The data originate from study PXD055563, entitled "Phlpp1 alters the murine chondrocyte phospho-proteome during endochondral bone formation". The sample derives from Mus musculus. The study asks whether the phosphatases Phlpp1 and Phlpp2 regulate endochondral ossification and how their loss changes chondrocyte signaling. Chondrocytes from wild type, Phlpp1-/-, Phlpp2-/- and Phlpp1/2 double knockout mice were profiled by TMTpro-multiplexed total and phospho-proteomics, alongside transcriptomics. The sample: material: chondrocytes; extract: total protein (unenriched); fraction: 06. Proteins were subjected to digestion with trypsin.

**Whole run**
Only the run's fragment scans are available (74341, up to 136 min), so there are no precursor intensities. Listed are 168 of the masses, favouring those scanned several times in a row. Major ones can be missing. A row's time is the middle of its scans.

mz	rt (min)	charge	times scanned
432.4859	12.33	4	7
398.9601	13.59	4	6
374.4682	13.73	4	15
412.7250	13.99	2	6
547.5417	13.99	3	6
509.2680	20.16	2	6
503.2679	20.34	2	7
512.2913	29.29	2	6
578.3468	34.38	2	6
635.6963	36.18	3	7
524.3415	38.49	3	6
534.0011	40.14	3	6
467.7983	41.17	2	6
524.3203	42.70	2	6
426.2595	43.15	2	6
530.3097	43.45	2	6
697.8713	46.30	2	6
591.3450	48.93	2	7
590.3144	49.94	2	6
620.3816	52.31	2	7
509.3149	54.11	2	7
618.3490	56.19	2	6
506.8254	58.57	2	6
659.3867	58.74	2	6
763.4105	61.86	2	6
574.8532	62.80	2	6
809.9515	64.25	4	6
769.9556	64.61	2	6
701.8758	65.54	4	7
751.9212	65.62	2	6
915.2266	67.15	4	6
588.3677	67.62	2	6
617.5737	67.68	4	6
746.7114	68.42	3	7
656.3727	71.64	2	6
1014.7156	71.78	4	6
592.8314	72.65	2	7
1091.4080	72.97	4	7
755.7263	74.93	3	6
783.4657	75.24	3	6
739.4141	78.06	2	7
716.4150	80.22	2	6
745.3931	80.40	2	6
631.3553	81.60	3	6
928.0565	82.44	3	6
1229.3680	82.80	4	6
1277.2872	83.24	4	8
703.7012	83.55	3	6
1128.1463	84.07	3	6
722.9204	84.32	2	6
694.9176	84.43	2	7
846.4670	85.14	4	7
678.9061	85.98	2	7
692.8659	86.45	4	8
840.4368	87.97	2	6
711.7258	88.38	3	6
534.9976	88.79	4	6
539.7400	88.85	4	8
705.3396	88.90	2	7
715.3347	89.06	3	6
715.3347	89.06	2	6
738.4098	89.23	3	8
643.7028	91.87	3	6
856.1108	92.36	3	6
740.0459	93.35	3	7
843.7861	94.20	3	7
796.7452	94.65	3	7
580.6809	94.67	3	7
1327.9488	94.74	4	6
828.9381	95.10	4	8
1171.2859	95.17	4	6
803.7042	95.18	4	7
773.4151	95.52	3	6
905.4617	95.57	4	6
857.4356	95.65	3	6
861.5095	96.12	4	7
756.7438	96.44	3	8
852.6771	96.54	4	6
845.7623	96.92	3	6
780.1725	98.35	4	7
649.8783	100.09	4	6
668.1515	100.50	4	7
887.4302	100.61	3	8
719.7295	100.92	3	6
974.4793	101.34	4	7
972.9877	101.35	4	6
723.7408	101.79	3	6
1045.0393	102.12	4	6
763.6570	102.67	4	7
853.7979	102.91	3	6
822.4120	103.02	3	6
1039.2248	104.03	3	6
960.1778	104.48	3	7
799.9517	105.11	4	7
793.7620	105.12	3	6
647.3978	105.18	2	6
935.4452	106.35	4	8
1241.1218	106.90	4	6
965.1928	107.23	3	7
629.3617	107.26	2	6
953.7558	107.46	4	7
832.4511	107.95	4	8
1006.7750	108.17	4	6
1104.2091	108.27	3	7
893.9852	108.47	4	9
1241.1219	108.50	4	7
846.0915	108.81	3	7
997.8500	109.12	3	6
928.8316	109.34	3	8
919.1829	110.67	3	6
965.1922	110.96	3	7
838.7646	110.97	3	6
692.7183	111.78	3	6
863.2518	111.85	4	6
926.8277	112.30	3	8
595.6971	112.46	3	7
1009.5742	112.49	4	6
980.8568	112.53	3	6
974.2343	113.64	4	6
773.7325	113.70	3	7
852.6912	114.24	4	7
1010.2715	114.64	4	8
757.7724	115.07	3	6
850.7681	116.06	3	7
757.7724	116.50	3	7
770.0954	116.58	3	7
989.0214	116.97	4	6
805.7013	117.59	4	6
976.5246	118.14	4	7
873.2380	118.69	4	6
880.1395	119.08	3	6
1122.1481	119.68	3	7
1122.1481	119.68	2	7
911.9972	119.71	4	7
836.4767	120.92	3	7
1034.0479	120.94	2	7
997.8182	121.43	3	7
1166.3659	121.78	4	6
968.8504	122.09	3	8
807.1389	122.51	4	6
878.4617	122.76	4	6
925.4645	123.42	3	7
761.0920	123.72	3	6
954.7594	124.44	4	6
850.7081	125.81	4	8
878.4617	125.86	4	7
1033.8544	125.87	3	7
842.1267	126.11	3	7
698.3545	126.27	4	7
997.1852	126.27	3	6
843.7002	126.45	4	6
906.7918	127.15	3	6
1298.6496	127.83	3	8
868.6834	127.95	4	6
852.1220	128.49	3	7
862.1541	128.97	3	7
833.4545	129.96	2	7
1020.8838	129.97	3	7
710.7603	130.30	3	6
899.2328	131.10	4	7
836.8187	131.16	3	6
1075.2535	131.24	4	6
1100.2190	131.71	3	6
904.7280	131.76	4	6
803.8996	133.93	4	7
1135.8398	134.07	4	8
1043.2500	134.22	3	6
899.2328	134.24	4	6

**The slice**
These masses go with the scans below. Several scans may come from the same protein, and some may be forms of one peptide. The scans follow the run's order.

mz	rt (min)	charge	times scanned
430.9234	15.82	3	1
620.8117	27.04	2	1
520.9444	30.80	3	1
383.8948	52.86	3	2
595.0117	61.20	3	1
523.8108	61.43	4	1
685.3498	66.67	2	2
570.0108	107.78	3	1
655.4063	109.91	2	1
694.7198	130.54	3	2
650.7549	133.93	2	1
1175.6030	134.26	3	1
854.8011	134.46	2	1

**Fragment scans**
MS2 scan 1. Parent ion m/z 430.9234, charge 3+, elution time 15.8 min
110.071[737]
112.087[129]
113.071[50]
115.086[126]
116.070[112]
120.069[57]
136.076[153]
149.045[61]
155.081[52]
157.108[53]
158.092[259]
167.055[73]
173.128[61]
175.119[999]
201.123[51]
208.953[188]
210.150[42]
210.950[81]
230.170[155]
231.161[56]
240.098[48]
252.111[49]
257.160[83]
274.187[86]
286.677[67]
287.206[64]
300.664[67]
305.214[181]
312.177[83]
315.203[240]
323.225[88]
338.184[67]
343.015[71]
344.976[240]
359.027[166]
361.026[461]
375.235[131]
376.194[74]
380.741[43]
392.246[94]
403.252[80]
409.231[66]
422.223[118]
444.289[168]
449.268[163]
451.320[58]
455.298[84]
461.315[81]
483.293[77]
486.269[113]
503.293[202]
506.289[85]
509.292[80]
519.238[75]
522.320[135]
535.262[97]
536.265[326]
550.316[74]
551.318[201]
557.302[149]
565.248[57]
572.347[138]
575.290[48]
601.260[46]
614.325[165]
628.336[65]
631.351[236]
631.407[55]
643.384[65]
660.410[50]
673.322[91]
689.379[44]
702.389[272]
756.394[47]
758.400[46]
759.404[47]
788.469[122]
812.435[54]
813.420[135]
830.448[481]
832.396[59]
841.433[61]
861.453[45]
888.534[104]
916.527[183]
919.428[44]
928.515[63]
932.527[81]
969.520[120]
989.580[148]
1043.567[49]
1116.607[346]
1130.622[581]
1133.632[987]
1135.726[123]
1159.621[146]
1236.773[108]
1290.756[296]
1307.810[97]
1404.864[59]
Marked peaks: [(175.119, "y1"), (830.448, "y7"), (1290.756, "precursor"), (702.389, "y6"), (158.092, "y1-17"), (631.351, "y5"), (503.293, "y4"), (916.527, "b5"), (305.214, "whole tag"), (614.325, "y5-17"), (572.347, "b2-17"), (813.420, "y7-17"), (375.235, "y3"), (112.087, "immonium R-17"), (788.469, "b4"), (486.269, "y4-17"), (888.534, "a5"), (274.187, "y2"), (257.160, "y2-17"), (461.315, "b1"), (509.292, "b6^2"), (550.316, "b7-17^2"), (286.677, "b2-17^2"), (643.384, "b3-17"), (231.161, "b1^2"), (812.435, "y7-18"), (157.108, "y1-18"), (660.410, "b3")]
Call: [TMTpro]-RQAQQTVR [99%]
Source protein: Stalled ribosome sensor GCN1 (Gcn1, E9PVA8)

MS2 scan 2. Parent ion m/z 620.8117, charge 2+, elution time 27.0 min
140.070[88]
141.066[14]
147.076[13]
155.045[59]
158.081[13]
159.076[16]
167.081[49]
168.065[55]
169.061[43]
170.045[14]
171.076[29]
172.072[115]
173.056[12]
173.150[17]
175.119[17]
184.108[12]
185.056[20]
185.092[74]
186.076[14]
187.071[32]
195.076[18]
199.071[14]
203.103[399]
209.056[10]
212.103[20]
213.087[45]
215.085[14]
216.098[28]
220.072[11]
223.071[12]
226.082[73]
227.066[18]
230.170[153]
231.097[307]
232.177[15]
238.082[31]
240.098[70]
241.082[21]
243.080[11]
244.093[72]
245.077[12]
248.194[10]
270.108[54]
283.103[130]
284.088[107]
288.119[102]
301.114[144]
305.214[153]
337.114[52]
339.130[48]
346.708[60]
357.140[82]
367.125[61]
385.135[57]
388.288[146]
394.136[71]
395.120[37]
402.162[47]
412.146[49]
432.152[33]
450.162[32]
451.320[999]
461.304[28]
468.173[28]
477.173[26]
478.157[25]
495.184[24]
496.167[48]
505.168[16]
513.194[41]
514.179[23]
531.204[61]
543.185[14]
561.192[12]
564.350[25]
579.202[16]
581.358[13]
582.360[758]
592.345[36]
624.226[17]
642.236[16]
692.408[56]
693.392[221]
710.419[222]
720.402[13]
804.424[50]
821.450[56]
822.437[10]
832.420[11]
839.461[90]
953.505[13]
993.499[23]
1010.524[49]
Marked peaks: [(451.320, "y1"), (582.360, "y2"), (203.103, "a2"), (231.097, "b2"), (710.419, "y3"), (693.392, "y3-17"), (305.214, "whole tag"), (301.114, "int EGN"), (283.103, "int EGN-18"), (172.072, "int GN"), (288.119, "b3"), (839.461, "y4"), (226.082, "int NE-18"), (244.093, "int NE"), (531.204, "b5"), (385.135, "b4-17"), (821.450, "y4-18"), (692.408, "y3-18"), (270.108, "b3-18"), (1010.524, "y6"), (402.162, "b4"), (213.087, "b2-18"), (169.061, "int EG-18"), (513.194, "b5-18"), (187.071, "int EG"), (216.098, "int NE-28"), (564.350, "y2-18"), (993.499, "y6-17"), (514.179, "b5-17"), (642.236, "b6-17"), (159.076, "int EG-28"), (953.505, "y5"), (822.437, "y4-17")]
Call: TEGNEQMK[TMTpro] [99%]
Source protein: Small glutamine-rich tetratricopeptide repeat-containing protein alpha (Sgta, Q8BJU0)

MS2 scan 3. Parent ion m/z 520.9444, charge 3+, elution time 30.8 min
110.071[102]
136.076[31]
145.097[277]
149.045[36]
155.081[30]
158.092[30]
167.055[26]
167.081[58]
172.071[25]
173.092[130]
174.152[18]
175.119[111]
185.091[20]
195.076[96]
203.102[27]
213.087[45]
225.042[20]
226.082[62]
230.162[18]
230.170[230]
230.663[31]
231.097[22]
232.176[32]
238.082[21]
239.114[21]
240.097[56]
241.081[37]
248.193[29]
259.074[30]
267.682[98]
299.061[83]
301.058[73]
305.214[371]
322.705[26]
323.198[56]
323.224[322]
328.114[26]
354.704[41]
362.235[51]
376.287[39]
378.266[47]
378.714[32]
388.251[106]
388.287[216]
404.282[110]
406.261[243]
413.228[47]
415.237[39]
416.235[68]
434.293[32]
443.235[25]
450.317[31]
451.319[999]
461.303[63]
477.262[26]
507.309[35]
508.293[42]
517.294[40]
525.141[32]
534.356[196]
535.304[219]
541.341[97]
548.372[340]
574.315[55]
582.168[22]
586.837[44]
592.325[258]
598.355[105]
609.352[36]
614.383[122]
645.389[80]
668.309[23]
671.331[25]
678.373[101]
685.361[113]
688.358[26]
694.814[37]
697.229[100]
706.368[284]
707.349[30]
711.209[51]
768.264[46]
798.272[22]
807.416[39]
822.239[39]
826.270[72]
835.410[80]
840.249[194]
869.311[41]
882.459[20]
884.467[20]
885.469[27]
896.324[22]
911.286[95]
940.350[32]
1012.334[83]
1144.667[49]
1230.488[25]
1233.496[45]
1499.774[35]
Marked peaks: [(451.319, "y1"), (305.214, "whole tag"), (706.368, "b4"), (592.325, "b3"), (406.261, "b1"), (535.304, "b2"), (534.356, "y2-64"), (598.355, "y2"), (678.373, "a4"), (835.410, "b5"), (574.315, "b3-18"), (378.266, "a1"), (517.294, "b2-18"), (807.416, "a5"), (507.309, "a2"), (434.293, "y1-17"), (688.358, "b4-18")]
Call: [TMTpro]-TEGNEQM[Oxidation]K[TMTpro] [99%]
Source protein: Small glutamine-rich tetratricopeptide repeat-containing protein alpha (Sgta, Q8BJU0)

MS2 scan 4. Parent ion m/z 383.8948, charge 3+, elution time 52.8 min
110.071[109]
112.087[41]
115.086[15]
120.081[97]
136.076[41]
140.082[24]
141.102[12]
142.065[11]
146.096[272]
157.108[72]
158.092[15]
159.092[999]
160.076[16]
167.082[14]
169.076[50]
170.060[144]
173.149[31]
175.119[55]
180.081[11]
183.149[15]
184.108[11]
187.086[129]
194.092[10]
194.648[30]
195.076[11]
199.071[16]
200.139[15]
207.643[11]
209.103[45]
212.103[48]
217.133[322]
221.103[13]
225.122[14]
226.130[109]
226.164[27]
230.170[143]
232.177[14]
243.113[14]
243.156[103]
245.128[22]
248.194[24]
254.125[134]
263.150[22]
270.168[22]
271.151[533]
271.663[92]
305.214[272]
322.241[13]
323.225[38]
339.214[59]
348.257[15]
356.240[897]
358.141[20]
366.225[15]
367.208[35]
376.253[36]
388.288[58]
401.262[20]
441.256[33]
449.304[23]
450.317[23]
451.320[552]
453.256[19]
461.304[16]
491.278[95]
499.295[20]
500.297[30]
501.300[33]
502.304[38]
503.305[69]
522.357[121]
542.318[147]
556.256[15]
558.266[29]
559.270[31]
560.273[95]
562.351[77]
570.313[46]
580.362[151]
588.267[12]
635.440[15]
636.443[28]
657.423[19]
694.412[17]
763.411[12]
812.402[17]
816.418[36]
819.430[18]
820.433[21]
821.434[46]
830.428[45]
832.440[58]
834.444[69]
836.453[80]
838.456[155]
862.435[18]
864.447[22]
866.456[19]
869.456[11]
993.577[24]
Marked peaks: -
Call: unidentified

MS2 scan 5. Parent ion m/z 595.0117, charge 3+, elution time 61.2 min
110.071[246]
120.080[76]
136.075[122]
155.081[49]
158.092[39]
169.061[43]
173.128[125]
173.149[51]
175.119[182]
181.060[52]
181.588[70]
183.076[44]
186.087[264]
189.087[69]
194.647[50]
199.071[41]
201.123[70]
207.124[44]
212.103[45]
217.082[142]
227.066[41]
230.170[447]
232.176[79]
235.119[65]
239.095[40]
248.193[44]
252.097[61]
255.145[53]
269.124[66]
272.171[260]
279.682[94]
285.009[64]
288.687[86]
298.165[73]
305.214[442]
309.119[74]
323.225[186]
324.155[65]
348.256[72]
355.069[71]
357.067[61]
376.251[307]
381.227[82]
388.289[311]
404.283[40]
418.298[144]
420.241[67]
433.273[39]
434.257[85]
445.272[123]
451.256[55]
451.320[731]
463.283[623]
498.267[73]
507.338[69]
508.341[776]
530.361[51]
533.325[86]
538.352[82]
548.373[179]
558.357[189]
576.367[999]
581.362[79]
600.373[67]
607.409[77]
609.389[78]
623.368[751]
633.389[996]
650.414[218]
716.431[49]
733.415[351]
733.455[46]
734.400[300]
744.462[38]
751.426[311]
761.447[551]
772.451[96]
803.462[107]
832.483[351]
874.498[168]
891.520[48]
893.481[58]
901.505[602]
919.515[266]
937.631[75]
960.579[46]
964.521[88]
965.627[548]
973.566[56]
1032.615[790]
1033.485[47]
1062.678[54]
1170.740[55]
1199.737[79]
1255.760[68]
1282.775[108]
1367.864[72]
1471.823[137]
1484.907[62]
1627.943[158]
Marked peaks: [(576.367, "b3"), (633.389, "b4"), (508.341, "y2"), (623.368, "y3"), (451.320, "y1"), (463.283, "b2"), (901.505, "b7-18"), (761.447, "b5"), (305.214, "whole tag"), (733.415, "y4-18"), (832.483, "b6"), (751.426, "y4"), (376.251, "b1"), (734.400, "y4-17"), (919.515, "b7"), (186.087, "int GQ"), (558.357, "b3-18"), (548.373, "a3"), (173.128, "int SL-28"), (445.272, "b2-18"), (348.256, "a1"), (201.123, "int SL"), (891.520, "a7"), (733.455, "a5"), (158.092, "int GQ-28")]
Call: [TMTpro]-ASLGQASIQN[Deamidated]GK[TMTpro] [90%]
Source protein: Serine/threonine-protein kinase MARK2 (Mark2, Q05512)

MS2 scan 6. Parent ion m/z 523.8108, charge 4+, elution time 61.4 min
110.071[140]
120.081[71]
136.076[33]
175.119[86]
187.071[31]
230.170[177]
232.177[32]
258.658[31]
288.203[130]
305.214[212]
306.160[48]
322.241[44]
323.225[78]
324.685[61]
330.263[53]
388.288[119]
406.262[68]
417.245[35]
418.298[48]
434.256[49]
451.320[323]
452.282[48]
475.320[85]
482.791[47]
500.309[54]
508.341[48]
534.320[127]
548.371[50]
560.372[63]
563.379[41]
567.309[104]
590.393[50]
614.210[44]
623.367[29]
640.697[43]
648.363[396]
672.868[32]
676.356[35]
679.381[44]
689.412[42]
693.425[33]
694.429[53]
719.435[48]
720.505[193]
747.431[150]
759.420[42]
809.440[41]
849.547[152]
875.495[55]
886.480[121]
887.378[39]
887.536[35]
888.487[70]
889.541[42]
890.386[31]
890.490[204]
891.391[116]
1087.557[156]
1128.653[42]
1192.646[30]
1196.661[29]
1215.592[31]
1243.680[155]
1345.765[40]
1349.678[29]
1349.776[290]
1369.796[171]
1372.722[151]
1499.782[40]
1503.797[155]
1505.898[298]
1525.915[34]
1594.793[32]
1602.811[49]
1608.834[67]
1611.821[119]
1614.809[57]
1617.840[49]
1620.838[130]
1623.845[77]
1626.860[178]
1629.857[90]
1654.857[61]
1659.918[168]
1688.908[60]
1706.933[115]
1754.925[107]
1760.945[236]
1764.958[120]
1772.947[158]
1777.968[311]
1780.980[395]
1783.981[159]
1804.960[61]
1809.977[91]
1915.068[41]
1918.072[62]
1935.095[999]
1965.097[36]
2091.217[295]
Marked peaks: [(451.320, "y1"), (305.214, "whole tag"), (720.505, "y3"), (1243.680, "b5"), (849.547, "y4"), (1372.722, "b6"), (567.309, "b2"), (120.081, "immonium F"), (500.309, "b3^2"), (590.393, "y2-17"), (452.282, "b1"), (482.791, "y5^2"), (1128.653, "b4"), (1525.915, "y7")]
Call: [TMTpro]-FDK[TMTpro]EDEIRK[TMTpro] [90%]
Source protein: Stalled ribosome sensor GCN1 (Gcn1, E9PVA8)

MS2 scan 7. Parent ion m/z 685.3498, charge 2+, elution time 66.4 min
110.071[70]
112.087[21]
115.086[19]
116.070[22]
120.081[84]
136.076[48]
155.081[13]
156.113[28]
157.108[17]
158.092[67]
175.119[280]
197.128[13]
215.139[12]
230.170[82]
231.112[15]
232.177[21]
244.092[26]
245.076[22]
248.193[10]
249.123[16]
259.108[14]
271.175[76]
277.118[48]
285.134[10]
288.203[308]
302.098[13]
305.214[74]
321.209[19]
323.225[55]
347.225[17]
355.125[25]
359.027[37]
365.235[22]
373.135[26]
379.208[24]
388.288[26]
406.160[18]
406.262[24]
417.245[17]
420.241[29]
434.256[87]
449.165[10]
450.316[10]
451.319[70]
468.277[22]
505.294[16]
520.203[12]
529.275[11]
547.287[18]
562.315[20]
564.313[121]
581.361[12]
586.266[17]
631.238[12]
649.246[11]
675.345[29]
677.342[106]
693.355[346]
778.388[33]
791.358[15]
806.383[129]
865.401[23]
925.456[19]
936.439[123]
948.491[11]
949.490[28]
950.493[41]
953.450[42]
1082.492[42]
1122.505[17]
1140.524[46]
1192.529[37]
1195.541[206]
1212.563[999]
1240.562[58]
Marked peaks: [(693.355, "y5"), (288.203, "y2"), (175.119, "y1"), (806.383, "b5"), (936.439, "y8"), (564.313, "y4"), (677.342, "b4"), (434.256, "b1"), (120.081, "immonium F"), (271.175, "y2-17"), (305.214, "whole tag"), (158.092, "y1-17"), (277.118, "int EF"), (953.450, "b6"), (1082.492, "b7"), (778.388, "a5"), (675.345, "y5-18"), (373.135, "int AGDE"), (244.092, "int AGD"), (406.262, "a1"), (865.401, "y7"), (245.076, "int DE"), (112.087, "immonium R-17"), (562.315, "b3"), (925.456, "a6"), (406.160, "int EFE"), (547.287, "y4-17"), (157.108, "y1-18"), (417.245, "y3"), (249.123, "int EF-28"), (505.294, "b2"), (791.358, "y6-17"), (259.108, "int EF-18"), (302.098, "int GDE"), (449.165, "int GDEF")]
Call: [TMTpro]-EAGDEFELR [99%]
Source protein: Bcl-2-like protein 1 (Bcl2l1, Q64373)

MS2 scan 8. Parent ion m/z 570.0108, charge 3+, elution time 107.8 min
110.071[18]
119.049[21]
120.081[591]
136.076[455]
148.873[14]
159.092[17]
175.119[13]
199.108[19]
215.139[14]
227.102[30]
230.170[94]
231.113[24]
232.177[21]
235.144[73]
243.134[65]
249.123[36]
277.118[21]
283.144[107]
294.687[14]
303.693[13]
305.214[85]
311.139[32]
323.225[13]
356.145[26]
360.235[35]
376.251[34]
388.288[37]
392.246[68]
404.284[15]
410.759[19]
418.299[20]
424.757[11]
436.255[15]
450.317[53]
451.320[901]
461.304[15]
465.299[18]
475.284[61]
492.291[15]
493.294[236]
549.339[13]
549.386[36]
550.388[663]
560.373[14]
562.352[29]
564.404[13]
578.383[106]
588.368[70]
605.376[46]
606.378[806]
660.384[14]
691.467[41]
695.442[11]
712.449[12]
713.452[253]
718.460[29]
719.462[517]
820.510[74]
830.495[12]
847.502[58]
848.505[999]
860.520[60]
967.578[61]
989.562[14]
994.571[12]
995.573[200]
Marked peaks: [(848.505, "b5"), (451.320, "y1"), (606.378, "b3"), (550.388, "y2"), (120.081, "immonium F"), (719.462, "b4"), (136.076, "immonium Y"), (713.452, "y3"), (493.294, "b2"), (995.573, "b6"), (283.144, "int FY-28"), (578.383, "a3"), (305.214, "whole tag"), (820.510, "a5"), (588.368, "b3-18"), (392.246, "b1"), (243.134, "int LE"), (967.578, "a6"), (475.284, "b2-18"), (860.520, "y4"), (691.467, "a4"), (249.123, "int EF-28"), (311.139, "int FY"), (277.118, "int EF"), (465.299, "a2"), (989.562, "y5"), (215.139, "int TL"), (830.495, "b5-18"), (695.442, "y3-18")]
Call: [TMTpro]-STLLEFYVK[TMTpro] [99%]
Source protein: Stalled ribosome sensor GCN1 (Gcn1, E9PVA8)

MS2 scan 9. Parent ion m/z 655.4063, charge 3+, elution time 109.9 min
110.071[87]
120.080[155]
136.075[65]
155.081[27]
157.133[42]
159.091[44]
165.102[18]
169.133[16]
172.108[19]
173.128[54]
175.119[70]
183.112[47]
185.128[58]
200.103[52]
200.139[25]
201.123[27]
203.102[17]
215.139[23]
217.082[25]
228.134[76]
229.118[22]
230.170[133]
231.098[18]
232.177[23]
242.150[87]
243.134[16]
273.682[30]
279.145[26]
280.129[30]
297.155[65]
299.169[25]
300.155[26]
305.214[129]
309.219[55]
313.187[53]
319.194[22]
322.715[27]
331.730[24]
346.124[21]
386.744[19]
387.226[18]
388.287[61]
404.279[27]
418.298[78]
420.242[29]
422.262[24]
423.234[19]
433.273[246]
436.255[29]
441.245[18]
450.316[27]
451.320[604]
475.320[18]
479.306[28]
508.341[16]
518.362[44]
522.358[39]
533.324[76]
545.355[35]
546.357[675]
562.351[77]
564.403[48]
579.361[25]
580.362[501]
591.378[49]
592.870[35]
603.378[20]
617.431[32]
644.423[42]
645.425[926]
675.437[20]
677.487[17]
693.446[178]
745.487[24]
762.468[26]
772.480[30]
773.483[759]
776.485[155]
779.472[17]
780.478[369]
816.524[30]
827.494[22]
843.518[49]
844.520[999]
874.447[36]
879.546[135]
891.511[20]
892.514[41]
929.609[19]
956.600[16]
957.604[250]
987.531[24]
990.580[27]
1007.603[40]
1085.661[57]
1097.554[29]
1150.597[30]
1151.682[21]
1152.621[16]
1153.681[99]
Marked peaks: [(844.520, "b5"), (645.425, "b3"), (773.483, "b4"), (546.357, "b2"), (451.320, "y1"), (580.362, "y2"), (780.478, "y4"), (957.604, "b6"), (433.273, "b1"), (693.446, "y3"), (879.546, "y5"), (305.214, "whole tag"), (242.150, "int LQ"), (562.351, "y2-18"), (228.134, "int VQ"), (185.128, "int AL"), (1085.661, "b7"), (173.128, "int SL-28"), (313.187, "int QAL"), (200.103, "int QA"), (183.112, "int SL-18"), (518.362, "a2"), (157.133, "int AL-28"), (1007.603, "y6"), (617.431, "a3"), (816.524, "a5"), (201.123, "int SL"), (990.580, "y6-17"), (762.468, "y4-18"), (200.139, "int VQ-28"), (299.169, "int VQA"), (745.487, "a4"), (215.139, "int LE-28"), (827.494, "b5-17"), (675.437, "y3-18"), (929.609, "a6"), (172.108, "int QA-28"), (441.245, "int QALQ"), (243.134, "int LE")]
Call: [TMTpro]-QLVQALQVSLEK[TMTpro] [99%]
Source protein: Golgin subfamily A member 3 (Golga3, P55937)

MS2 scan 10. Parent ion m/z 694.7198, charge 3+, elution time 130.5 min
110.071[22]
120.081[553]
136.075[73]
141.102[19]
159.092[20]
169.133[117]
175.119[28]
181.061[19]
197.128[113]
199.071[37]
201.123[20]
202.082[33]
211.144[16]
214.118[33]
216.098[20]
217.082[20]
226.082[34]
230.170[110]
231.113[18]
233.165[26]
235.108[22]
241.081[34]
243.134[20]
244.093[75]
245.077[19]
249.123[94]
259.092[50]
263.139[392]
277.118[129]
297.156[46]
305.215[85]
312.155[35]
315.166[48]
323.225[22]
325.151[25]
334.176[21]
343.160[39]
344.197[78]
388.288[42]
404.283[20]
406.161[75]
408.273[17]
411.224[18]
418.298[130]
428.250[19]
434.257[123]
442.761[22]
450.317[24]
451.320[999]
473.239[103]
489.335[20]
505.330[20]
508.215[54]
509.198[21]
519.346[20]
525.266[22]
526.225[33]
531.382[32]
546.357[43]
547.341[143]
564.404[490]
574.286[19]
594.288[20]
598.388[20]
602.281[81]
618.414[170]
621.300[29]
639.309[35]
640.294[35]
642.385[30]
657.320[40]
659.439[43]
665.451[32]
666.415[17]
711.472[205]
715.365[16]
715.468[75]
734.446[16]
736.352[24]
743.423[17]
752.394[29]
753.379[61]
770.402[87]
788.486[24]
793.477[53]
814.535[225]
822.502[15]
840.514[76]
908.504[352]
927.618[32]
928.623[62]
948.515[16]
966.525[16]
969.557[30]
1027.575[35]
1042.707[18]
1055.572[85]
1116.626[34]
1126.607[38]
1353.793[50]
Marked peaks: [(451.320, "y1"), (120.081, "immonium F"), (564.404, "y2"), (711.472, "y3"), (277.118, "int FE"), (169.133, "int PV-28"), (197.128, "int PV"), (473.239, "int PVFE"), (249.123, "int FE-28"), (770.402, "b7"), (305.215, "whole tag"), (602.281, "int PVFEE"), (344.197, "int PVF"), (840.514, "y4"), (244.093, "b2"), (406.161, "int FEE"), (753.379, "b7-17"), (259.092, "int EE"), (315.166, "a3"), (657.320, "b6"), (343.160, "b3"), (640.294, "b6-17"), (639.309, "b6-18"), (241.081, "int EE-18"), (1116.626, "y6"), (226.082, "b2-18"), (214.118, "int NV"), (526.225, "b5-18"), (202.082, "int NS"), (969.557, "y5"), (752.394, "b7-18"), (325.151, "b3-18"), (201.123, "int SL"), (216.098, "a2"), (428.250, "int NSLL"), (966.525, "b9"), (211.144, "int LP"), (948.515, "b9-18"), (822.502, "y4-18")]
Call: ENVNSLLPVFEEFLK[TMTpro] [99%]
Source protein: Stalled ribosome sensor GCN1 (Gcn1, E9PVA8)

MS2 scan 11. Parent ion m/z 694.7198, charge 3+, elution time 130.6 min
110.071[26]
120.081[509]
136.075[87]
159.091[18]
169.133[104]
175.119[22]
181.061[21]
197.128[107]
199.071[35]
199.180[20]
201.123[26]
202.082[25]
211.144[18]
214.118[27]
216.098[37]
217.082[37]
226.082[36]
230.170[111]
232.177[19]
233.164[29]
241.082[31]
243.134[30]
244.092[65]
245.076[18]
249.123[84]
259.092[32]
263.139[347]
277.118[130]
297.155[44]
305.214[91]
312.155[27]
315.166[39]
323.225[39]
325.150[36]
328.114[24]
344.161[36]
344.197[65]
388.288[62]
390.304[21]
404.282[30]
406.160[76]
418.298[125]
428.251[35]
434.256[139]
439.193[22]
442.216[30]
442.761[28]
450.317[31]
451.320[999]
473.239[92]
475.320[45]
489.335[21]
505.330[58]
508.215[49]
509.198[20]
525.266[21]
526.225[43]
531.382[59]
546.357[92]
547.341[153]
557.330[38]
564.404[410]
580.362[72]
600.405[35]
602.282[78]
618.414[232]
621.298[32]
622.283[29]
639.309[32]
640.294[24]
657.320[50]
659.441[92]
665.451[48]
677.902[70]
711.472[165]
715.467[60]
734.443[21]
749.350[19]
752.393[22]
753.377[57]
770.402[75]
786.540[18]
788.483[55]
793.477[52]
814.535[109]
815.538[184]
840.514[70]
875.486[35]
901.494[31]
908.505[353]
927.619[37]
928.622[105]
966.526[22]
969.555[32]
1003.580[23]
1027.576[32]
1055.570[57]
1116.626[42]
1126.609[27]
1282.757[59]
Same precursor as scan 10 and at about the same time. Shared peaks include that scan's b7, b9, y1, y2, y3, y4, y5 and y6.
Marked peaks: [(451.320, "y1"), (120.081, "immonium F"), (564.404, "y2"), (711.472, "y3"), (473.239, "int PVFE"), (305.214, "whole tag"), (602.282, "int PVFEE"), (406.160, "int FEE"), (770.402, "b7"), (840.514, "y4"), (344.197, "int PVF"), (244.092, "b2"), (753.377, "b7-17"), (657.320, "b6"), (526.225, "b5-18"), (1116.626, "y6"), (315.166, "a3"), (216.098, "a2"), (226.082, "b2-18"), (325.150, "b3-18"), (428.251, "int NSLL"), (969.555, "y5"), (639.309, "b6-18"), (640.294, "b6-17"), (752.393, "b7-18"), (439.193, "b4-18"), (966.526, "b9"), (749.350, "int PVFEEF")]
Call: ENVNSLLPVFEEFLK[TMTpro] [99%]
Source protein: Stalled ribosome sensor GCN1 (Gcn1, E9PVA8)

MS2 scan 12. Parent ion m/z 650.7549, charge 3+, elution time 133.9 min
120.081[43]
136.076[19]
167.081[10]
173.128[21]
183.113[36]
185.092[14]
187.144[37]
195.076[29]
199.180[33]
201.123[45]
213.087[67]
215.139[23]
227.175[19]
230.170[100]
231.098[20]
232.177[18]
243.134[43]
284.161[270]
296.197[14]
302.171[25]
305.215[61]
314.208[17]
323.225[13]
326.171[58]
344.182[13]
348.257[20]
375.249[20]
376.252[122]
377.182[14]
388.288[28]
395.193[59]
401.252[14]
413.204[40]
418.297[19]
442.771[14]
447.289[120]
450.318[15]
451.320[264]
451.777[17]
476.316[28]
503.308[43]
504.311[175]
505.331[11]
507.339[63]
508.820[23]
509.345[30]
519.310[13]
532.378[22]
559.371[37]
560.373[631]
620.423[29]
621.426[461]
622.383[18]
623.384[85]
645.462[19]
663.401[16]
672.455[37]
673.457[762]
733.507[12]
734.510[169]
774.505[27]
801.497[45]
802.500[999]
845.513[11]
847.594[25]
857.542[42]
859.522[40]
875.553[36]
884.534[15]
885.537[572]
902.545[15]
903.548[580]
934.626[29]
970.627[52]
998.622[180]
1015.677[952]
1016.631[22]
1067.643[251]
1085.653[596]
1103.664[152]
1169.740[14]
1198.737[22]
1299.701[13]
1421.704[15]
Marked peaks: [(802.500, "b5"), (673.457, "b4"), (560.373, "b3"), (1085.653, "b8-18"), (903.548, "b6"), (885.537, "b6-18"), (621.426, "y3"), (284.161, "int TLS-18"), (451.320, "y1"), (998.622, "b7-18"), (734.510, "y4"), (1103.664, "b8"), (376.252, "b1"), (447.289, "b2"), (213.087, "int ET-18"), (305.215, "whole tag"), (326.171, "int LET-18"), (201.123, "int LS"), (243.134, "int LE"), (187.144, "int TL-28"), (875.553, "a6"), (183.113, "int LS-18"), (199.180, "int LL-28"), (934.626, "y6"), (774.505, "a5"), (302.171, "int TLS"), (847.594, "y5"), (215.139, "int TL"), (1198.737, "b9-18"), (532.378, "a3"), (1016.631, "b7"), (173.128, "int LS-28"), (231.098, "int ET"), (348.257, "a1"), (645.462, "a4"), (227.175, "int LL"), (314.208, "int LSL"), (296.197, "int LSL-18"), (344.182, "int LET")]
Call: [TMTpro]-AALLETLSLLLGK[TMTpro] [99%]
Source protein: Stalled ribosome sensor GCN1 (Gcn1, E9PVA8)

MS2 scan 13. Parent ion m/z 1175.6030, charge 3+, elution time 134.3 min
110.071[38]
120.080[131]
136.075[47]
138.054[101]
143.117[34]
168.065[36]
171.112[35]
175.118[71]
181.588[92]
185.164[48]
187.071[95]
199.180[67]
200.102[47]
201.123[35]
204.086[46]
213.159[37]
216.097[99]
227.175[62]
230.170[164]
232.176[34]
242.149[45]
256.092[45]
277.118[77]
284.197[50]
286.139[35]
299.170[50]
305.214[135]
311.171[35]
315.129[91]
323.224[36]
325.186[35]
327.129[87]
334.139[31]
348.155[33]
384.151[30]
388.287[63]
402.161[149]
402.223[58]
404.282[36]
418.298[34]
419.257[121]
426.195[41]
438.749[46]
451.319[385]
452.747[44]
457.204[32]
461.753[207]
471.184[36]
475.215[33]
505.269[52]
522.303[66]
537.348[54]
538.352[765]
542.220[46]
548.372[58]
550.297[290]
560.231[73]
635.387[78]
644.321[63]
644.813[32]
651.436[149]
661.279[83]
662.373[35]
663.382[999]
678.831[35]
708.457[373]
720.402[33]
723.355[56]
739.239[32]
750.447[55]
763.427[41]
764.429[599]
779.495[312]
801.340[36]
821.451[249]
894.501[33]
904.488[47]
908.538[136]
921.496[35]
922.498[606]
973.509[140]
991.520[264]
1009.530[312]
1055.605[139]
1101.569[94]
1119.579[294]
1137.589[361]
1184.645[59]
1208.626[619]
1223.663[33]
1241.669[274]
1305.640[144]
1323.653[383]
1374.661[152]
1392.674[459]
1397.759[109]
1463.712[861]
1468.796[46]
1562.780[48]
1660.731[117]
Marked peaks: -
Call: unassigned

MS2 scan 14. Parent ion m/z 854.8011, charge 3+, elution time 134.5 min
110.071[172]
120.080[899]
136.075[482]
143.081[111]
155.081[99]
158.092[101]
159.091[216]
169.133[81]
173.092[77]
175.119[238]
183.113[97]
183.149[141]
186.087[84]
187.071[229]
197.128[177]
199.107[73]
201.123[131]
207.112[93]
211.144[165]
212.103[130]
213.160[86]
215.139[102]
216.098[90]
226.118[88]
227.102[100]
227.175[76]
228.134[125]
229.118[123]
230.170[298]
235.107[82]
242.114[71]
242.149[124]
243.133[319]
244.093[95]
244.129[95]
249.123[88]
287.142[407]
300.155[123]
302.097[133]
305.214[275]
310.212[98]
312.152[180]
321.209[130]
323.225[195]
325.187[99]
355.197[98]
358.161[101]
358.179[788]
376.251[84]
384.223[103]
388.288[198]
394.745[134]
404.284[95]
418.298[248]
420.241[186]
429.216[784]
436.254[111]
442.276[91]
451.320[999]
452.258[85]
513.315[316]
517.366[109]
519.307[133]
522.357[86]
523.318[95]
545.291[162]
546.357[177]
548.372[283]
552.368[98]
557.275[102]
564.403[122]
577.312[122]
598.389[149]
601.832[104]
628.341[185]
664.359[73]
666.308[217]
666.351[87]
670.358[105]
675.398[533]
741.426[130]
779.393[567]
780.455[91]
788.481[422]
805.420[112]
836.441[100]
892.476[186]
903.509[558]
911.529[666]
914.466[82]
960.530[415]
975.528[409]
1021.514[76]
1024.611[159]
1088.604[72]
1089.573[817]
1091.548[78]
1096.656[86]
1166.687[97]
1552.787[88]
Marked peaks: [(1089.573, "b7"), (911.529, "y9-64"), (903.509, "b5"), (675.398, "b3"), (788.481, "b4"), (960.530, "b6"), (975.528, "y9"), (513.315, "y5-64"), (305.214, "whole tag"), (418.298, "b1"), (175.119, "y1"), (628.341, "y6-64"), (546.357, "b2"), (1024.611, "y10-64"), (302.097, "int DGE"), (741.426, "y7-64"), (242.149, "int ALG"), (300.155, "int GEL"), (577.312, "y5"), (805.420, "y7"), (158.092, "y1-17"), (358.161, "int ELD"), (1166.687, "y12-64"), (442.276, "y4-64"), (1088.604, "y10")]
Call: [TMTpro]-LQELDGELEAALGLLDAIM[Oxidation]AR picked at isotope +1 [99%]
Source protein: Stalled ribosome sensor GCN1 (Gcn1, E9PVA8)

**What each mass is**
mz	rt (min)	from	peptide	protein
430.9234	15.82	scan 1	[TMTpro]-RQAQQTVR	Gcn1
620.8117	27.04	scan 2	TEGNEQMK[TMTpro]	Sgta
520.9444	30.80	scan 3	[TMTpro]-TEGNEQM[Oxidation]K[TMTpro]	Sgta
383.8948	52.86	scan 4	not assigned	-
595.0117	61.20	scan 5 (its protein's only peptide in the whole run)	[TMTpro]-ASLGQASIQN[Deamidated]GK[TMTpro]	Mark2 (rests on one peptide)
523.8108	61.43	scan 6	[TMTpro]-FDK[TMTpro]EDEIRK[TMTpro]	Gcn1
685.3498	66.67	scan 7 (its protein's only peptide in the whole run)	[TMTpro]-EAGDEFELR	Bcl2l1 (rests on one peptide)
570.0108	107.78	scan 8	[TMTpro]-STLLEFYVK[TMTpro]	Gcn1
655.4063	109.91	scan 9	[TMTpro]-QLVQALQVSLEK[TMTpro]	Golga3
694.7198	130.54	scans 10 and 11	ENVNSLLPVFEEFLK[TMTpro]	Gcn1
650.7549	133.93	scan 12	[TMTpro]-AALLETLSLLLGK[TMTpro]	Gcn1
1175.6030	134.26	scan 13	not assigned	-
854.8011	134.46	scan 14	[TMTpro]-LQELDGELEAALGLLDAIM[Oxidation]AR picked at isotope +1	Gcn1

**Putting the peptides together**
- Scans 1, 6, 8, 10, 11, 12 and 14: 6 peptides of Stalled ribosome sensor GCN1 (Gcn1, E9PVA8). These scans cover residues 221-229, 582-589, 848-868, 1135-1143, 1290-1304 and 2324-2336 of its 2671 residues.